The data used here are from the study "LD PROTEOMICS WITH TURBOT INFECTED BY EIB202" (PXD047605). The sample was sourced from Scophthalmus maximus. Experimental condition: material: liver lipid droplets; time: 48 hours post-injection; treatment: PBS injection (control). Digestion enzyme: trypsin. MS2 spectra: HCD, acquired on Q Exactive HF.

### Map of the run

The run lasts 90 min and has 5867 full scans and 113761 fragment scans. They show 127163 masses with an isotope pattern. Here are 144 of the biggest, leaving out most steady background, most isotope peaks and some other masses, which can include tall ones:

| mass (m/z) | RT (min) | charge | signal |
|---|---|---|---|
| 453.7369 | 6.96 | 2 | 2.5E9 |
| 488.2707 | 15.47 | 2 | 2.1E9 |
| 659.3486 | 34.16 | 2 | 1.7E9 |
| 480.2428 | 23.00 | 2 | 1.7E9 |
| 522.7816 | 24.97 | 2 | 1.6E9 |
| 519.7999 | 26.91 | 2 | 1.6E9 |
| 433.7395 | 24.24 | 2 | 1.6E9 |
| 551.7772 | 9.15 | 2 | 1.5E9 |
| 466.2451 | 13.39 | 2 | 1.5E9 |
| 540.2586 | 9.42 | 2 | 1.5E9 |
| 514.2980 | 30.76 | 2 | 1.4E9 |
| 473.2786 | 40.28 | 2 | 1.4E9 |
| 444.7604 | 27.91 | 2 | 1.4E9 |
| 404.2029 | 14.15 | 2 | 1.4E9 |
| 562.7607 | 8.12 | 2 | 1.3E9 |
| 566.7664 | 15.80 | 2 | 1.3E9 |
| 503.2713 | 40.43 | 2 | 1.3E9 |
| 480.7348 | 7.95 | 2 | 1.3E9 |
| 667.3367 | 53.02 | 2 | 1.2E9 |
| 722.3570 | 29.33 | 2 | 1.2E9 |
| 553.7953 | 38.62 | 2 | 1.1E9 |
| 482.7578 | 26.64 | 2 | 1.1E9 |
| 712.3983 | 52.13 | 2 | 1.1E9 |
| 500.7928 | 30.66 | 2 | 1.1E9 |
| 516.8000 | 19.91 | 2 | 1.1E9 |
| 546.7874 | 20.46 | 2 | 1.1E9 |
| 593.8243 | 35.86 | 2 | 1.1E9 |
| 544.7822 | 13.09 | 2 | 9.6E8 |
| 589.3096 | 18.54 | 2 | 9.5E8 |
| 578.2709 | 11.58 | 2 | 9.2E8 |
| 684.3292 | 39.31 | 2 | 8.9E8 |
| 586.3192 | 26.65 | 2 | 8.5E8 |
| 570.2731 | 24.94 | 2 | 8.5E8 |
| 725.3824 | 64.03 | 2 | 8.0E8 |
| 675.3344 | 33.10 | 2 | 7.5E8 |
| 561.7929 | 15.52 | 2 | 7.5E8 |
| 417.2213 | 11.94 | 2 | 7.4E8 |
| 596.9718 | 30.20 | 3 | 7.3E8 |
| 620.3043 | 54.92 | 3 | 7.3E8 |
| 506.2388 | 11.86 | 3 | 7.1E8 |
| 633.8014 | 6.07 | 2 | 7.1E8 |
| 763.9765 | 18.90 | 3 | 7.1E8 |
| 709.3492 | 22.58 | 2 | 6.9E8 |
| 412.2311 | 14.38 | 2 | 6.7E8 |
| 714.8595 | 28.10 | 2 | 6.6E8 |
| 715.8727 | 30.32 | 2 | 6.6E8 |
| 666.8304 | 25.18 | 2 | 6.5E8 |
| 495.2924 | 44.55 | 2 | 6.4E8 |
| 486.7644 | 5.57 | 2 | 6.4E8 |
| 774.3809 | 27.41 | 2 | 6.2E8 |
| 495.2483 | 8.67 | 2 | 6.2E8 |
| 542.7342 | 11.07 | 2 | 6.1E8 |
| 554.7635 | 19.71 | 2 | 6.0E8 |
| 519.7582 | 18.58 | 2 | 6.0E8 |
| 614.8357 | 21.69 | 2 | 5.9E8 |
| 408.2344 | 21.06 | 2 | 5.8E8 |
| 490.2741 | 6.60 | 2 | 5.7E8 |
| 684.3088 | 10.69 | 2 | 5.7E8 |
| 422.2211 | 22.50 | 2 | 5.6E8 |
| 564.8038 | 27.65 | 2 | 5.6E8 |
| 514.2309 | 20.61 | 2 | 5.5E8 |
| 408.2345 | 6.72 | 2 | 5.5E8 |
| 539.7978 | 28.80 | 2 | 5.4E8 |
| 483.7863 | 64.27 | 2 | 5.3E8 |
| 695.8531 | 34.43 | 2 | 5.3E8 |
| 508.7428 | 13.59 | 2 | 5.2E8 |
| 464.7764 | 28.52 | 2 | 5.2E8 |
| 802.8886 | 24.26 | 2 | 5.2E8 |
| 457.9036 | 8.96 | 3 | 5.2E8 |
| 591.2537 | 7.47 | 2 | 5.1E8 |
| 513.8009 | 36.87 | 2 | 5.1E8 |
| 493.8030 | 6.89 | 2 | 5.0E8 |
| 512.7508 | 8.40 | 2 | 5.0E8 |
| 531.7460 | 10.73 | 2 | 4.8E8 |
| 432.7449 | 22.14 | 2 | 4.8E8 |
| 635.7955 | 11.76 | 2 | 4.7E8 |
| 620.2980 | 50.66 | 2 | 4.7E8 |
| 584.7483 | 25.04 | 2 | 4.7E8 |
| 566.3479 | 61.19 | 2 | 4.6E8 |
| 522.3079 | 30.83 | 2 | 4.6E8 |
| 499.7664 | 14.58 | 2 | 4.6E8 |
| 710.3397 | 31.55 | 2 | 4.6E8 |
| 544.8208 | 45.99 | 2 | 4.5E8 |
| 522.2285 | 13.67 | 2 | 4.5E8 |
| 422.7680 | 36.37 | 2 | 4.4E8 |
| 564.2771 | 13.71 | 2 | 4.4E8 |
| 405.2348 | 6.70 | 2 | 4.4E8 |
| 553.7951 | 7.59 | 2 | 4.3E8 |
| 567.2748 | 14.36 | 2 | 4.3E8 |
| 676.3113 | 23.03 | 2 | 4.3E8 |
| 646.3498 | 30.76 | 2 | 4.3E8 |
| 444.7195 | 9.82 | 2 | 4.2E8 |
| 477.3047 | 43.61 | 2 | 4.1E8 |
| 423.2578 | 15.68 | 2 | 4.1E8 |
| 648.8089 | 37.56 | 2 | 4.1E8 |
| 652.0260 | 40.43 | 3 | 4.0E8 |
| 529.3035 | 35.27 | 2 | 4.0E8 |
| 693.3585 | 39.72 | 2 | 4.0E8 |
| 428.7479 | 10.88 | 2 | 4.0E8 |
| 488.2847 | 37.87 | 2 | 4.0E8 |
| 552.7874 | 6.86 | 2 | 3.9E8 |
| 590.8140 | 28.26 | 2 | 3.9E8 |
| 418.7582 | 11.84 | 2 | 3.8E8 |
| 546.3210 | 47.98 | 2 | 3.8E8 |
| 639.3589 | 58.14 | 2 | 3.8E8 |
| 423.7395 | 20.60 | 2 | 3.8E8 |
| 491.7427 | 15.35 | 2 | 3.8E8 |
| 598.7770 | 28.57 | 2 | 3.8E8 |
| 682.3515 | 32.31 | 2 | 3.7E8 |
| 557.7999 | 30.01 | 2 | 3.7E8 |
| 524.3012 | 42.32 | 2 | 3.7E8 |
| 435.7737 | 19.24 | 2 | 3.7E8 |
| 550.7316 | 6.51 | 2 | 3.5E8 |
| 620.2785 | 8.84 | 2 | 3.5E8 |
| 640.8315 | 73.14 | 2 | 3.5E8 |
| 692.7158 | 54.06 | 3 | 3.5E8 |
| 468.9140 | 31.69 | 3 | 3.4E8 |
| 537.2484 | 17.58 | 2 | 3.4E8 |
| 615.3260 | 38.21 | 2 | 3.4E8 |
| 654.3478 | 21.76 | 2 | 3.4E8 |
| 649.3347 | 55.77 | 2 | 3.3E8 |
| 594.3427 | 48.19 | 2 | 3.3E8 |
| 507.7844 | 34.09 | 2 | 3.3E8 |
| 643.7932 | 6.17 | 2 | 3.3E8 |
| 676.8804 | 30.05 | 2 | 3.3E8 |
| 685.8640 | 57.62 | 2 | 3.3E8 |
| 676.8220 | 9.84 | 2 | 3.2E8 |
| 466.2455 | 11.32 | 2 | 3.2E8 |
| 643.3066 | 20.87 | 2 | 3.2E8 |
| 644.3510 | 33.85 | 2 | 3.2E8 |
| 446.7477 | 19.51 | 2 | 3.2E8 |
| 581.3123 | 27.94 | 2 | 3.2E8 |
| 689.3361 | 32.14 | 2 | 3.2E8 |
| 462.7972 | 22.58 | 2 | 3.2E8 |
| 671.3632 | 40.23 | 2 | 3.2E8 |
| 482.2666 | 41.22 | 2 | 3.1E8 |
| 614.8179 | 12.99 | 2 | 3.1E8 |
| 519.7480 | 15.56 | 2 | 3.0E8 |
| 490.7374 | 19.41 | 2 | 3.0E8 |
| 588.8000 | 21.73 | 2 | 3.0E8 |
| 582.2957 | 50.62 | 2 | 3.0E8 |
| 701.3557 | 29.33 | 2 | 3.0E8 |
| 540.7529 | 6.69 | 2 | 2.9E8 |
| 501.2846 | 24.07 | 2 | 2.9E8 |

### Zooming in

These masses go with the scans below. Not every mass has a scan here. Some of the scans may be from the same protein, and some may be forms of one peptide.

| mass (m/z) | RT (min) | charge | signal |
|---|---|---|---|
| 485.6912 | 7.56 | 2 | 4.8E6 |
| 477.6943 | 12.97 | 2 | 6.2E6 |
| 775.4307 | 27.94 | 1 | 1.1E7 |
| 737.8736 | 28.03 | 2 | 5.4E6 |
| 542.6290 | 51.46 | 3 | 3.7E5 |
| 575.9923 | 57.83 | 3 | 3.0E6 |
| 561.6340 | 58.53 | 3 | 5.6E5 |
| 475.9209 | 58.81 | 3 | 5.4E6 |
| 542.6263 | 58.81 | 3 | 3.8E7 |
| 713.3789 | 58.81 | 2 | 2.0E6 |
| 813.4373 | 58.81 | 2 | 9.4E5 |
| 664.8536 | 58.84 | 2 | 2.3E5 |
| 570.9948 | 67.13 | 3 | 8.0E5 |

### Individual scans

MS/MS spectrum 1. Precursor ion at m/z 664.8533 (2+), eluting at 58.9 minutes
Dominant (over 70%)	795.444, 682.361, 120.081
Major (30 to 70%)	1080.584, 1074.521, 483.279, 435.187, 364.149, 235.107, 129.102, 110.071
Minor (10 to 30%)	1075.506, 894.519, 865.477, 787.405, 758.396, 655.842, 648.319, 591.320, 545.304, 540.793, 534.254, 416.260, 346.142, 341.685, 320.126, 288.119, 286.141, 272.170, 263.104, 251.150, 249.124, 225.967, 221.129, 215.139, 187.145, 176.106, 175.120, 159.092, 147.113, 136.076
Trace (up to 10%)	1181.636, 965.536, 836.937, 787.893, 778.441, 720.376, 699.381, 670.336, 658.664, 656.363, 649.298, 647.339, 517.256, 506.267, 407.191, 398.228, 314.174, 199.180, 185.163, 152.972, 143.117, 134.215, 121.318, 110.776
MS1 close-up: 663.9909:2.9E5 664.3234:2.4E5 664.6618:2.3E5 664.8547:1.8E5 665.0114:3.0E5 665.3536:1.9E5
Assigned peaks: 110.071 = H immonium, 120.081 = F immonium, 175.120 = y1, 221.129 = a2, 249.124 = b2, 251.150 = int LH, 286.141 = int DAV, 288.119 = int TDA, 341.685 = y5++, 346.142 = b3-H2O, 364.149 = b3, 398.228 = y6++, 407.191 = a4, 416.260 = y3, 435.187 = b4, 483.279 = y8++, 534.254 = b5, 540.793 = y9++, 545.304 = y4, 591.320 = y10++, 647.339 = b6, 655.842 = parent-H2O++, 682.361 = y5, 795.444 = y6, 894.519 = y7, 965.536 = y8, 1080.584 = y9, 1181.636 = y10
Proposed peptides:
1. FTDAVLHEIQR (confidence 0.99)
Source protein: Cytochrome P450 2G1-like (F2P81_016912, A0A6A4SG90)

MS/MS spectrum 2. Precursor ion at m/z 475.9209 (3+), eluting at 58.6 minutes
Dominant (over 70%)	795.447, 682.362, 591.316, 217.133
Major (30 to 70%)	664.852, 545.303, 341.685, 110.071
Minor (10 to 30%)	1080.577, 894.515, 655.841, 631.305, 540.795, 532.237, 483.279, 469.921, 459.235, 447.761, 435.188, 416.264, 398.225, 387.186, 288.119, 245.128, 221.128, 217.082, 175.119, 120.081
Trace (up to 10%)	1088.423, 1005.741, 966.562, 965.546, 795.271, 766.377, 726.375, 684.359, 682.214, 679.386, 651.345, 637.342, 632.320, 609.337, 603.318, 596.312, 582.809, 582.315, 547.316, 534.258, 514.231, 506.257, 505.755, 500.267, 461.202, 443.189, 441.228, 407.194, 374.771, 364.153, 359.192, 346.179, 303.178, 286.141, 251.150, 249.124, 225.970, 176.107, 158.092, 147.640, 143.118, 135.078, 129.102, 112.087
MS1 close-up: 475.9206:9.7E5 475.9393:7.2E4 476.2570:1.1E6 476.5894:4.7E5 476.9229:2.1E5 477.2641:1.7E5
Relative to scan 1, the neutral mass is about 97.05 Da heavier. Shared peaks include scan 1's y6, y6++, y7, y8, y8++, y9, y9++ and y10++. Shifted by that mass: that scan's b2 to 346.179 (b3 here), b3 to 461.202 (b4 here), b4 to 532.237 (b5 here), b5 to 631.305 (b6 here).
Assigned peaks: 110.071 = H immonium, 112.087 = R-NH3 immonium, 120.081 = F immonium, 158.092 = y1-NH3, 175.119 = y1, 217.082 = int TD, 217.133 = a2, 221.128 = int FT-CO, 245.128 = b2, 249.124 = int FT, 251.150 = int LH, 286.141 = int DAV, 288.119 = int TDA, 303.178 = y2, 341.685 = y5++, 346.179 = b3, 387.186 = int TDAV, 398.225 = y6++, 416.264 = y3, 435.188 = int FTDA, 441.228 = b8++, 443.189 = b4-H2O, 447.761 = y7++, 461.202 = b4, 469.921 = parent-H2O+++, 483.279 = y8++, 505.755 = b9++, 506.257 = b9++ isotope, 514.231 = b5-H2O, 532.237 = b5, 540.795 = y9++, 545.303 = y4, 582.315 = y10-H2O++, 582.809 = y10-NH3++, 591.316 = y10++, 631.305 = b6, 655.841 = y11-H2O++, 664.852 = y11++, 682.362 = y5, 726.375 = b7-H2O, 795.447 = y6, 894.515 = y7, 965.546 = y8, 1080.577 = y9
Proposed peptides:
1. PFTDAVLHEIQR (confidence 0.99)
Source protein: Cytochrome P450 2G1-like (F2P81_016912, A0A6A4SG90)

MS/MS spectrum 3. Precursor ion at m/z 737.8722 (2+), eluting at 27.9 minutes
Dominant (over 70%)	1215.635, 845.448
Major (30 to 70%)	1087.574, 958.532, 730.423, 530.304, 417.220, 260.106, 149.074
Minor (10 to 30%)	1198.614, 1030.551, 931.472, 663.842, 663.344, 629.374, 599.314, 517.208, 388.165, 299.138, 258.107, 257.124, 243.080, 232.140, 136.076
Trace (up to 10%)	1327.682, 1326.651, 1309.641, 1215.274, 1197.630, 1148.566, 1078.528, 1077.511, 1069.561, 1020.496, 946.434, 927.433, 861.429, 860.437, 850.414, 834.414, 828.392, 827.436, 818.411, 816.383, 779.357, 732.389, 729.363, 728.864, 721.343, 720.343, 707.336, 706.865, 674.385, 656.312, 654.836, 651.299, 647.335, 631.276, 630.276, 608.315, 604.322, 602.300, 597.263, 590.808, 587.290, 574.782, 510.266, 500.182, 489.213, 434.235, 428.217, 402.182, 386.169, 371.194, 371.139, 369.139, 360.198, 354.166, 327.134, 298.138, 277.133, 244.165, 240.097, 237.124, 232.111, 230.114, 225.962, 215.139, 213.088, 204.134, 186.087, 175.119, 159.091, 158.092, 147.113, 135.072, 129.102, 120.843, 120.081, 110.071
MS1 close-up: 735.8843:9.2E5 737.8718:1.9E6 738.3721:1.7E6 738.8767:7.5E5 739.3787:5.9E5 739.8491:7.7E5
Assigned peaks: 158.092 = y1-NH3, 175.119 = y1, 186.087 = int GQ, 230.114 = int QE-CO, 232.111 = a2, 232.140 = y2, 240.097 = int QE-H2O, 243.080 = b2-NH3, 257.124 = int QQ, 258.107 = int QE, 260.106 = b2, 360.198 = y3, 371.139 = b3-NH3, 371.194 = int QEI, 386.169 = int QQE, 388.165 = b3, 417.220 = y4, 489.213 = a4, 500.182 = b4-NH3, 517.208 = b4, 530.304 = y5, 599.314 = y11-H2O++, 608.315 = y11++, 629.374 = y6, 663.344 = y12-H2O++, 663.842 = y12-NH3++, 728.864 = parent-H2O++, 729.363 = parent-NH3++, 730.423 = y7, 827.436 = y8-H2O, 845.448 = y8, 927.433 = b8-H2O, 958.532 = y9, 1069.561 = y10-H2O, 1087.574 = y10, 1197.630 = y11-H2O, 1198.614 = y11-NH3, 1215.635 = y11
Proposed peptides:
1. MQQEIDTVIGQGR (confidence 0.99)
Source protein: Cytochrome P450 2G1-like (F2P81_016912, A0A6A4SG90)

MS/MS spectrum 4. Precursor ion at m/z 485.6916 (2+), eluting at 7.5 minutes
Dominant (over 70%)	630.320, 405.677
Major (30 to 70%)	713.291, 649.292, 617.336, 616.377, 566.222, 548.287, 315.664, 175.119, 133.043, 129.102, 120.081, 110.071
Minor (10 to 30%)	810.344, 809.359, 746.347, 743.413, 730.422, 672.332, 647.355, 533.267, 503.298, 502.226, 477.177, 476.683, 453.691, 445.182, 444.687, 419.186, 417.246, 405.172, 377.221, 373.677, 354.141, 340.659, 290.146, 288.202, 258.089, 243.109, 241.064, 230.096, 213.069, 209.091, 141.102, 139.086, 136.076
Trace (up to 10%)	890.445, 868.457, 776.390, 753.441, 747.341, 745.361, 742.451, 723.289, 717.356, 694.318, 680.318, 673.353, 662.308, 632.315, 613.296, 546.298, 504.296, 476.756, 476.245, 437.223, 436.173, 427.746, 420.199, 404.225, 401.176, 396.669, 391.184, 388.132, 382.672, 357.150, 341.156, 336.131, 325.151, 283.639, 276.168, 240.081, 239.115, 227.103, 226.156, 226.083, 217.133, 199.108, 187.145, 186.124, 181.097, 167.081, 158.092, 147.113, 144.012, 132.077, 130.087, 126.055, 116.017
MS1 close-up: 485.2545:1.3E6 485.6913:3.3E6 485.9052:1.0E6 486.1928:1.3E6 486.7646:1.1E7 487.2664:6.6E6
Assigned peaks: 120.081 = F immonium, 133.043 = a1, 158.092 = y1-NH3, 175.119 = y1, 230.096 = a2, 240.081 = b2-H2O, 258.089 = b2, 290.146 = y2, 325.151 = y5-CH4SO++, 357.150 = y5++, 373.677 = y6-CH4SO++, 396.669 = y6-H2O++, 401.176 = y3-H2O, 405.677 = y6++, 419.186 = y3, 453.691 = parent-CH4SO++, 476.683 = parent-H2O++, 477.177 = parent-NH3++, 502.226 = y4-CH4SO, 566.222 = y4, 649.292 = y5-CH4SO, 713.291 = y5, 746.347 = y6-CH4SO, 810.344 = y6
Proposed peptides:
1. C(+57.02)PFM(+15.99)EDR (confidence 0.99)
Source protein: Cytochrome P450 2G1-like (F2P81_016912, A0A6A4SG90)

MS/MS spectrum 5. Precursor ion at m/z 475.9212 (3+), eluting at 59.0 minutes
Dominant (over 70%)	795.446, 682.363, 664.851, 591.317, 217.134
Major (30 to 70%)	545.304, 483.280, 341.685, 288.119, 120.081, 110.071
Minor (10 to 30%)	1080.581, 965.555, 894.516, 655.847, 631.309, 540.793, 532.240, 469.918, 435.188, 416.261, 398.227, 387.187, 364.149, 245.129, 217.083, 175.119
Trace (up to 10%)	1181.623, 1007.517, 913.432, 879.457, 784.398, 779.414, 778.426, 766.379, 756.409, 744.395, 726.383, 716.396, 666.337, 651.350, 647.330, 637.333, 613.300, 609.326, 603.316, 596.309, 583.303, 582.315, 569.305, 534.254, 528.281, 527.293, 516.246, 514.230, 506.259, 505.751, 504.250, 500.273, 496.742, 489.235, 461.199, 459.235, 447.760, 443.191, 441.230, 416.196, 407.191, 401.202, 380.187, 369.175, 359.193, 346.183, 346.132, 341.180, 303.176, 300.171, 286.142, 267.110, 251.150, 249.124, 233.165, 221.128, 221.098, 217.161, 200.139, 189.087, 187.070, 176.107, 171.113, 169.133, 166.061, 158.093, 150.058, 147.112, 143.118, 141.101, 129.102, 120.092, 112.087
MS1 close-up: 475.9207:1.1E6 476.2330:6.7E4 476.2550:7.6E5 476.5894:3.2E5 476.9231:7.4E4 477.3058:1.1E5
Same precursor as scan 2 and at about the same time. Recurring here: scan 2's y7, y7++, y8, y8++, y9, y9++, y10++ and y11++.
Assigned peaks: 110.071 = H immonium, 112.087 = R-NH3 immonium, 120.081 = F immonium, 143.118 = int AV-CO, 158.093 = y1-NH3, 171.113 = int AV, 175.119 = y1, 187.070 = int DA, 189.087 = int TD-CO, 217.083 = int TD, 217.134 = a2, 221.128 = int FT-CO, 245.129 = b2, 249.124 = int FT, 251.150 = int LH, 267.110 = int HE, 286.142 = int DAV, 288.119 = int TDA, 303.176 = y2, 341.685 = y5++, 364.149 = int FTD, 387.187 = int TDAV, 398.227 = y6++, 416.261 = y3, 435.188 = int FTDA, 441.230 = b8++, 443.191 = b4-H2O, 447.760 = y7++, 461.199 = b4, 469.918 = parent-H2O+++, 483.280 = y8++, 496.742 = b9-H2O++, 505.751 = b9++, 514.230 = b5-H2O, 527.293 = y4-H2O, 528.281 = y4-NH3, 532.240 = b5, 540.793 = y9++, 545.304 = y4, 582.315 = y10-H2O++, 591.317 = y10++, 603.316 = a6, 613.300 = b6-H2O, 631.309 = b6, 655.847 = y11-H2O++, 664.851 = y11++, 682.363 = y5, 716.396 = a7, 726.383 = b7-H2O, 744.395 = b7, 778.426 = y6-NH3, 795.446 = y6, 894.516 = y7, 965.555 = y8, 1080.581 = y9, 1181.623 = y10
Proposed peptides:
1. PFTDAVLHEIQR (confidence 0.99)
Source protein: Cytochrome P450 2G1-like (F2P81_016912, A0A6A4SG90)

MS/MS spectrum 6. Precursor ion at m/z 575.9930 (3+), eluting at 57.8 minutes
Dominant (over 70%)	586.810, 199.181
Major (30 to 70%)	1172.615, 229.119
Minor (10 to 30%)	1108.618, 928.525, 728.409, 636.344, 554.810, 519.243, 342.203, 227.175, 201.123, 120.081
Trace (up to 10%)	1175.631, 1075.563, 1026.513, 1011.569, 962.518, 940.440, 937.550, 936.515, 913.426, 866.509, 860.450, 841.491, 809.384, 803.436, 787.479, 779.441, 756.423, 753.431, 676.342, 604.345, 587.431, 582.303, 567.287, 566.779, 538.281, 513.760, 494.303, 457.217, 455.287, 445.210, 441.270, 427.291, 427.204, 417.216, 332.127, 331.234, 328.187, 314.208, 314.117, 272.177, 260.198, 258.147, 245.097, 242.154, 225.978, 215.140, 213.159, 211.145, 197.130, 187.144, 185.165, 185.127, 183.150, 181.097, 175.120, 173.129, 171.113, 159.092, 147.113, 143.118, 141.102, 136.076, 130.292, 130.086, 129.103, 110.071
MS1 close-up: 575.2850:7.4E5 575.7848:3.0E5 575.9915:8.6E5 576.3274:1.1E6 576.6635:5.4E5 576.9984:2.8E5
Assigned peaks: 110.071 = H immonium, 129.103 = y1-H2O, 130.086 = y1-NH3, 136.076 = Y immonium, 147.113 = y1, 173.129 = int SL-CO, 183.150 = int LP-CO, 185.127 = int AI, 185.165 = int IV-CO, 197.130 = int VP, 199.181 = a2, 201.123 = int SL, 211.145 = int LP, 213.159 = int IV, 227.175 = b2, 229.119 = int LD, 245.097 = int PM(+15.99), 260.198 = y2, 314.117 = int PM(+15.99)S-H2O, 314.208 = a3, 328.187 = int DIV, 331.234 = y3, 332.127 = int PM(+15.99)S, 342.203 = b3, 427.291 = a4, 441.270 = int LDIV, 445.210 = int PM(+15.99)SL, 455.287 = b4, 494.303 = y4, 538.281 = y9++, 554.810 = y10-CH4SO++, 582.303 = int PHYAI, 586.810 = y10++, 604.345 = y11-CH4SO++, 636.344 = y11++, 728.409 = y6, 841.491 = y7, 928.525 = y8, 1011.569 = y9-CH4SO, 1075.563 = y9, 1108.618 = y10-CH4SO, 1172.615 = y10
Proposed peptides:
1. LLDIVPM(+15.99)SLPHYAIK (confidence 0.99)
Source protein: Cytochrome P450 2G1-like (F2P81_016912, A0A6A4SG90)

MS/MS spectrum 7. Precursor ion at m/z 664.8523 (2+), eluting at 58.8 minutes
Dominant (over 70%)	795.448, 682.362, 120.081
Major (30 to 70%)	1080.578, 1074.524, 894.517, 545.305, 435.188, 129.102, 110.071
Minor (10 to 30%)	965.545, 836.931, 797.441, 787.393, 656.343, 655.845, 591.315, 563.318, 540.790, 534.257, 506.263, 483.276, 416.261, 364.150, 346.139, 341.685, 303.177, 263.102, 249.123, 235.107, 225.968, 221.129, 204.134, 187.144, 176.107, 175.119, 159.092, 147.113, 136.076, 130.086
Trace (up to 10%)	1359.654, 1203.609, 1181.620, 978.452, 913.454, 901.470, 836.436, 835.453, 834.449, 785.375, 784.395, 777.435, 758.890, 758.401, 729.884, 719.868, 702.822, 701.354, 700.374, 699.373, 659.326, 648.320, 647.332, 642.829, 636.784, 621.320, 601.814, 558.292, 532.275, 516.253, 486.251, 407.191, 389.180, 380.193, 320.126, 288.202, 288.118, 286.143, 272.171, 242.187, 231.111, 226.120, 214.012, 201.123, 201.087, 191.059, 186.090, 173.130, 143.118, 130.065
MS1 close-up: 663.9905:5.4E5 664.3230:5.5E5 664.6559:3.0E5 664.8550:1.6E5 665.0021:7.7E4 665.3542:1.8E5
Same precursor as scan 1 and at about the same time. Recurring here: that scan's y6, y7, y8, y8++, y9, y9++, y10 and y10++.
Assigned peaks: 110.071 = H immonium, 120.081 = F immonium, 175.119 = y1, 221.129 = a2, 231.111 = b2-H2O, 249.123 = b2, 288.118 = int TDA, 303.177 = y2, 341.685 = y5++, 346.139 = b3-H2O, 364.150 = b3, 380.193 = int LHE, 407.191 = a4, 416.261 = y3, 435.188 = b4, 483.276 = y8++, 506.263 = a5, 516.253 = b5-H2O, 532.275 = y9-NH3++, 534.257 = b5, 540.790 = y9++, 545.305 = y4, 591.315 = y10++, 647.332 = b6, 655.845 = parent-H2O++, 656.343 = parent-NH3++, 682.362 = y5, 777.435 = y6-H2O, 784.395 = b7, 795.448 = y6, 894.517 = y7, 965.545 = y8, 1080.578 = y9, 1181.620 = y10
Proposed peptides:
1. FTDAVLHEIQR (confidence 0.99)
Source protein: Cytochrome P450 2G1-like (F2P81_016912, A0A6A4SG90)

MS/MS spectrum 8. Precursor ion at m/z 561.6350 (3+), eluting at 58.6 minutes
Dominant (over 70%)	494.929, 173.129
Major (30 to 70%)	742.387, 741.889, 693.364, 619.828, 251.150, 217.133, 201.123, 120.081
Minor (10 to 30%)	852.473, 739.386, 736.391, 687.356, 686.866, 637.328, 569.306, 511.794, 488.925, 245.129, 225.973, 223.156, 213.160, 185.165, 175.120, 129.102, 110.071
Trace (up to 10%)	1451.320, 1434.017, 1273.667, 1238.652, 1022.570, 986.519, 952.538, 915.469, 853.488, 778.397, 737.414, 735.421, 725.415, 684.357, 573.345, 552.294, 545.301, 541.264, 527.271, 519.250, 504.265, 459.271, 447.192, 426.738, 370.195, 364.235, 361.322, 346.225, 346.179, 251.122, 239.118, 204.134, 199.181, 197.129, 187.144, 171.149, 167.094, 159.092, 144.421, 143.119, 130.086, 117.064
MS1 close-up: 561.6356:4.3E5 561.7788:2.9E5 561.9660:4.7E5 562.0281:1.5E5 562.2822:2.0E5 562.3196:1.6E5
Assigned peaks: 110.071 = H immonium, 120.081 = F immonium, 173.129 = a2, 175.120 = y1, 185.165 = int VL-CO, 201.123 = b2, 213.160 = int VL, 217.133 = int PF-CO, 245.129 = int PF, 346.179 = int PFT, 370.195 = y5++, 426.738 = y6++, 494.929 = y12+++, 511.794 = y8++, 545.301 = y4, 569.306 = y9++, 619.828 = y10++, 684.357 = y11-H2O++, 693.364 = y11++, 739.386 = y5, 741.889 = y12++, 742.387 = y12++ isotope, 852.473 = y6, 1022.570 = y8, 1238.652 = y10
Proposed peptides:
1. SLPFTDAVLH(+57.02)EIQR (confidence 0.90)
Source protein: Cytochrome P450 2G1-like (F2P81_016912, A0A6A4SG90)

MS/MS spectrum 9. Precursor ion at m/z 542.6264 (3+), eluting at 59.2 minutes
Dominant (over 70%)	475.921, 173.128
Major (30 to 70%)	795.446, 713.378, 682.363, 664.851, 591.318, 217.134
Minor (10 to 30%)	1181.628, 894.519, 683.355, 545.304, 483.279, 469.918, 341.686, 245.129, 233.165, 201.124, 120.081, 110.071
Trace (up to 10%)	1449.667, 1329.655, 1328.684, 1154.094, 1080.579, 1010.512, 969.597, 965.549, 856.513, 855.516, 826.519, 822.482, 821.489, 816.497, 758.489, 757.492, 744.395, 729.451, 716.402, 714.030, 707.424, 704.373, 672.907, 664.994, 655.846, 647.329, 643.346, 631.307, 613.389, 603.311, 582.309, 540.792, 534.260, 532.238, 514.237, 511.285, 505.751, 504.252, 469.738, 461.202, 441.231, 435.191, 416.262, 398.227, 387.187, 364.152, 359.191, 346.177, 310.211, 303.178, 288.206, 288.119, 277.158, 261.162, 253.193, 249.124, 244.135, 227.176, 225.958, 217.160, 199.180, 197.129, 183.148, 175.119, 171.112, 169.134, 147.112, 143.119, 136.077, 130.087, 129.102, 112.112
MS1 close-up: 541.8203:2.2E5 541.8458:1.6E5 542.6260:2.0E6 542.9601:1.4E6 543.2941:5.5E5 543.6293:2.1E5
Against scan 8, the neutral mass is about 57.03 Da lighter. The peaks in common include that scan's b2, y1 and y4. Moved by the same mass, divided by the ion's charge: scan 8's y5 to 682.363, y5++ to 341.686, y6 to 795.446, y6++ to 398.227, y8 to 965.549.
Assigned peaks: 110.071 = H immonium, 120.081 = F immonium, 143.119 = int AV-CO, 171.112 = int AV, 173.128 = a2, 175.119 = y1, 201.124 = b2, 217.134 = int PF-CO, 245.129 = int PF, 249.124 = int FT, 288.119 = int TDA, 303.178 = y2, 341.686 = y5++, 346.177 = int PFT, 364.152 = int FTD, 387.187 = int TDAV, 398.227 = y6++, 416.262 = y3, 435.191 = int FTDA, 461.202 = int PFTD, 475.921 = y12+++, 483.279 = y8++, 532.238 = int PFTDA, 540.792 = y9++, 545.304 = y4, 582.309 = y10-H2O++, 591.318 = y10++, 631.307 = int PFTDAV, 655.846 = y11-H2O++, 664.851 = y11++, 682.363 = y5, 704.373 = y12-H2O++, 713.378 = y12++, 795.446 = y6, 894.519 = y7, 965.549 = y8, 1080.579 = y9, 1181.628 = y10, 1328.684 = y11
Proposed peptides:
1. SLPFTDAVLHEIQR (confidence 0.99)
Source protein: Cytochrome P450 2G1-like (F2P81_016912, A0A6A4SG90)

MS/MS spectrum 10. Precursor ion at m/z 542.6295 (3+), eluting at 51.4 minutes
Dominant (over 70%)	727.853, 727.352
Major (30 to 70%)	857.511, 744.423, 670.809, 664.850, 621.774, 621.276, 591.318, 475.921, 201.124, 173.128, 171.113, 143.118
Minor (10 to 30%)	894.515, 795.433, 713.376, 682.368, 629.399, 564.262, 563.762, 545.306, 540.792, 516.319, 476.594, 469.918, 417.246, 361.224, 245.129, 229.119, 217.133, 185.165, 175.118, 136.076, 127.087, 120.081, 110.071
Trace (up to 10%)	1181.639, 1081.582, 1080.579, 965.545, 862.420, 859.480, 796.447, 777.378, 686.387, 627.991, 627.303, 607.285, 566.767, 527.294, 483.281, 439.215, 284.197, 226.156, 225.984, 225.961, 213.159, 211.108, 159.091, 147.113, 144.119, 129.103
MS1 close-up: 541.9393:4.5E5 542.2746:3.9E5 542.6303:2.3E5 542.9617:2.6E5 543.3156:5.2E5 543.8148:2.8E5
Same precursor as scan 9, but 8 min earlier. Shared peaks include that scan's y8++, y9, y9++, y10, y10++, y11++, y12++ and y12+++.
Assigned peaks: 110.071 = H immonium, 120.081 = F immonium, 173.128 = a2, 175.118 = y1, 201.124 = b2, 284.197 = int AVL, 475.921 = y12+++, 483.281 = y8++, 527.294 = y4-H2O, 540.792 = y9++, 545.306 = y4, 591.318 = y10++, 664.850 = y11++, 682.368 = y5, 713.376 = y12++, 795.433 = y6, 894.515 = y7, 965.545 = y8, 1080.579 = y9, 1081.582 = b10, 1181.639 = y10
Proposed peptides:
1. SLPFTDAVLHEIQR (confidence 0.99)
Source protein: Cytochrome P450 2G1-like (F2P81_016912, A0A6A4SG90)
Another precursor seems to contribute: EVIDLVLER/2 at m/z 543.31, with 229.119 = b2, 417.246 = y3, 629.399 = y5, 744.423 = y6, 857.511 = y7

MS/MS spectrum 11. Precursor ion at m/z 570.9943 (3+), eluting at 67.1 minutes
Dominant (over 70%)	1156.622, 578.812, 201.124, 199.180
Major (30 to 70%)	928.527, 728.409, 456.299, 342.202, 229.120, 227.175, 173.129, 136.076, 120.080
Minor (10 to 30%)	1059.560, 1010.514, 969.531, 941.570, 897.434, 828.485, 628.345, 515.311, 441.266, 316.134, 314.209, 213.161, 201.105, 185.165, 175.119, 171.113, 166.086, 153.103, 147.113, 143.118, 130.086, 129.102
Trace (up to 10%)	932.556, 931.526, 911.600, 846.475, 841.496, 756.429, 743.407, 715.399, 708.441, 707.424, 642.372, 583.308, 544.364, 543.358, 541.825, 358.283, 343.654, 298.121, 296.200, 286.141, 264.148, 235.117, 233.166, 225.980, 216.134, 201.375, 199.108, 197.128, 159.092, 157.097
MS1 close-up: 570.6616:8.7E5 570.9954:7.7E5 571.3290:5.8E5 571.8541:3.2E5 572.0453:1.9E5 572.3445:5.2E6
Assigned peaks: 129.102 = y1-H2O, 130.086 = y1-NH3, 136.076 = Y immonium, 147.113 = y1, 173.129 = int SL-CO, 185.165 = int IV-CO, 197.128 = int VP, 199.180 = a2, 201.124 = int SL, 213.161 = int IV, 227.175 = b2, 229.120 = int LD, 235.117 = int PH, 298.121 = int PMS-H2O, 314.209 = a3, 316.134 = int PMS, 342.202 = b3, 578.812 = y10++, 628.345 = y11++, 728.409 = y6, 841.496 = y7, 928.527 = y8, 1059.560 = y9, 1156.622 = y10
Proposed peptides:
1. LLDIVPMSLPHYAIK as its M+1 isotope (confidence 0.99)
Source protein: Cytochrome P450 2G1-like (F2P81_016912, A0A6A4SG90)

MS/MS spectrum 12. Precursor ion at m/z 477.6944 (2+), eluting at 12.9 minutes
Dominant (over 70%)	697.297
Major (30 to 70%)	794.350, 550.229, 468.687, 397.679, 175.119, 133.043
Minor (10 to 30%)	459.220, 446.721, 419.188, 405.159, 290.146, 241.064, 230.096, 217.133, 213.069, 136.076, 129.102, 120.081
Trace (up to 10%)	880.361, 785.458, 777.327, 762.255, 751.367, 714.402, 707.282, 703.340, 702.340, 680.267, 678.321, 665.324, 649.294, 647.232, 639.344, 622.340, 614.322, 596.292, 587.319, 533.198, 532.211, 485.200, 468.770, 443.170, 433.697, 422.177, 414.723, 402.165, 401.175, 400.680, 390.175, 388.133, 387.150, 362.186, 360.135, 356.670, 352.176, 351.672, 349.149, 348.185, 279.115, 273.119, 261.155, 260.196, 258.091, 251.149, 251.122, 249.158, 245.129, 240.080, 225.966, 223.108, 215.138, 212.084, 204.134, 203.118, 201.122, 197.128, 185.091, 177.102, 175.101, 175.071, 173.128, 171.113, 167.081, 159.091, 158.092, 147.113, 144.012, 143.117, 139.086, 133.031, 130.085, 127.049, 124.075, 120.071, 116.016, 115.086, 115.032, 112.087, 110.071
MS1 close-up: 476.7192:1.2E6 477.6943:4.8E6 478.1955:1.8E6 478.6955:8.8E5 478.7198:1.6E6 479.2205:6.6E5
Relative to scan 4, the neutral mass is about 15.99 Da lighter. Recurring here: that scan's b2, y1, y2 and y3. Shifted by that mass, divided by the ion's charge: that scan's y4 to 550.229, y5 to 697.297, y5++ to 349.149, y6 to 794.350, y6++ to 397.679.
Assigned peaks: 112.087 = R-NH3 immonium, 120.081 = F immonium, 133.043 = a1, 158.092 = y1-NH3, 175.119 = y1, 217.133 = int PF-CO, 230.096 = a2, 240.080 = b2-H2O, 245.129 = int PF, 251.122 = int FM-CO, 258.091 = b2, 273.119 = y2-NH3, 279.115 = int FM, 290.146 = y2, 349.149 = y5++, 387.150 = b3-H2O, 397.679 = y6++, 401.175 = y3-H2O, 402.165 = y3-NH3, 405.159 = b3, 419.188 = y3, 468.687 = parent-H2O++, 533.198 = y4-NH3, 550.229 = y4, 647.232 = b5-H2O, 680.267 = y5-NH3, 697.297 = y5, 762.255 = b6-H2O, 777.327 = y6-NH3, 794.350 = y6
Proposed peptides:
1. C(+57.02)PFMEDR (confidence 0.99)
Source protein: Cytochrome P450 2G1-like (F2P81_016912, A0A6A4SG90)

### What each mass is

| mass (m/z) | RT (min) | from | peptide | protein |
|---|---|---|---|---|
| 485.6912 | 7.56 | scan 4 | C(+57.02)PFM(+15.99)EDR | Cytochrome P450 2G1-like (A0A6A4SG90) |
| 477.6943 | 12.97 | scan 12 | C(+57.02)PFMEDR | Cytochrome P450 2G1-like (A0A6A4SG90) |
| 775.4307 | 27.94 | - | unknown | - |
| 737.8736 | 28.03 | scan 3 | MQQEIDTVIGQGR | Cytochrome P450 2G1-like (A0A6A4SG90) |
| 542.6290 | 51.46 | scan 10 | SLPFTDAVLHEIQR | Cytochrome P450 2G1-like (A0A6A4SG90) |
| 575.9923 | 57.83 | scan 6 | LLDIVPM(+15.99)SLPHYAIK | Cytochrome P450 2G1-like (A0A6A4SG90) |
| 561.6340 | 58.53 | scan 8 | SLPFTDAVLH(+57.02)EIQR | Cytochrome P450 2G1-like (A0A6A4SG90) |
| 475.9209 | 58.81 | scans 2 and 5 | PFTDAVLHEIQR | Cytochrome P450 2G1-like (A0A6A4SG90) |
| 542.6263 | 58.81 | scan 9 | SLPFTDAVLHEIQR | Cytochrome P450 2G1-like (A0A6A4SG90) |
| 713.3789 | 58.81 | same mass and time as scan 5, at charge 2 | PFTDAVLHEIQR | Cytochrome P450 2G1-like (A0A6A4SG90) |
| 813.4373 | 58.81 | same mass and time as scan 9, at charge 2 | SLPFTDAVLHEIQR | Cytochrome P450 2G1-like (A0A6A4SG90) |
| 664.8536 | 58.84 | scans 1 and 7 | FTDAVLHEIQR | Cytochrome P450 2G1-like (A0A6A4SG90) |
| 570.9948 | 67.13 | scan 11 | LLDIVPMSLPHYAIK as its M+1 isotope | Cytochrome P450 2G1-like (A0A6A4SG90) |

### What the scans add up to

- Scans 1, 2, 3, 4, 5, 6, 7, 8, 9, 10, 11 and 12: 6 peptides of Cytochrome P450 2G1-like (F2P81_016912, A0A6A4SG90). These scans cover residues 323-342 and 344-372 of its 491 residues.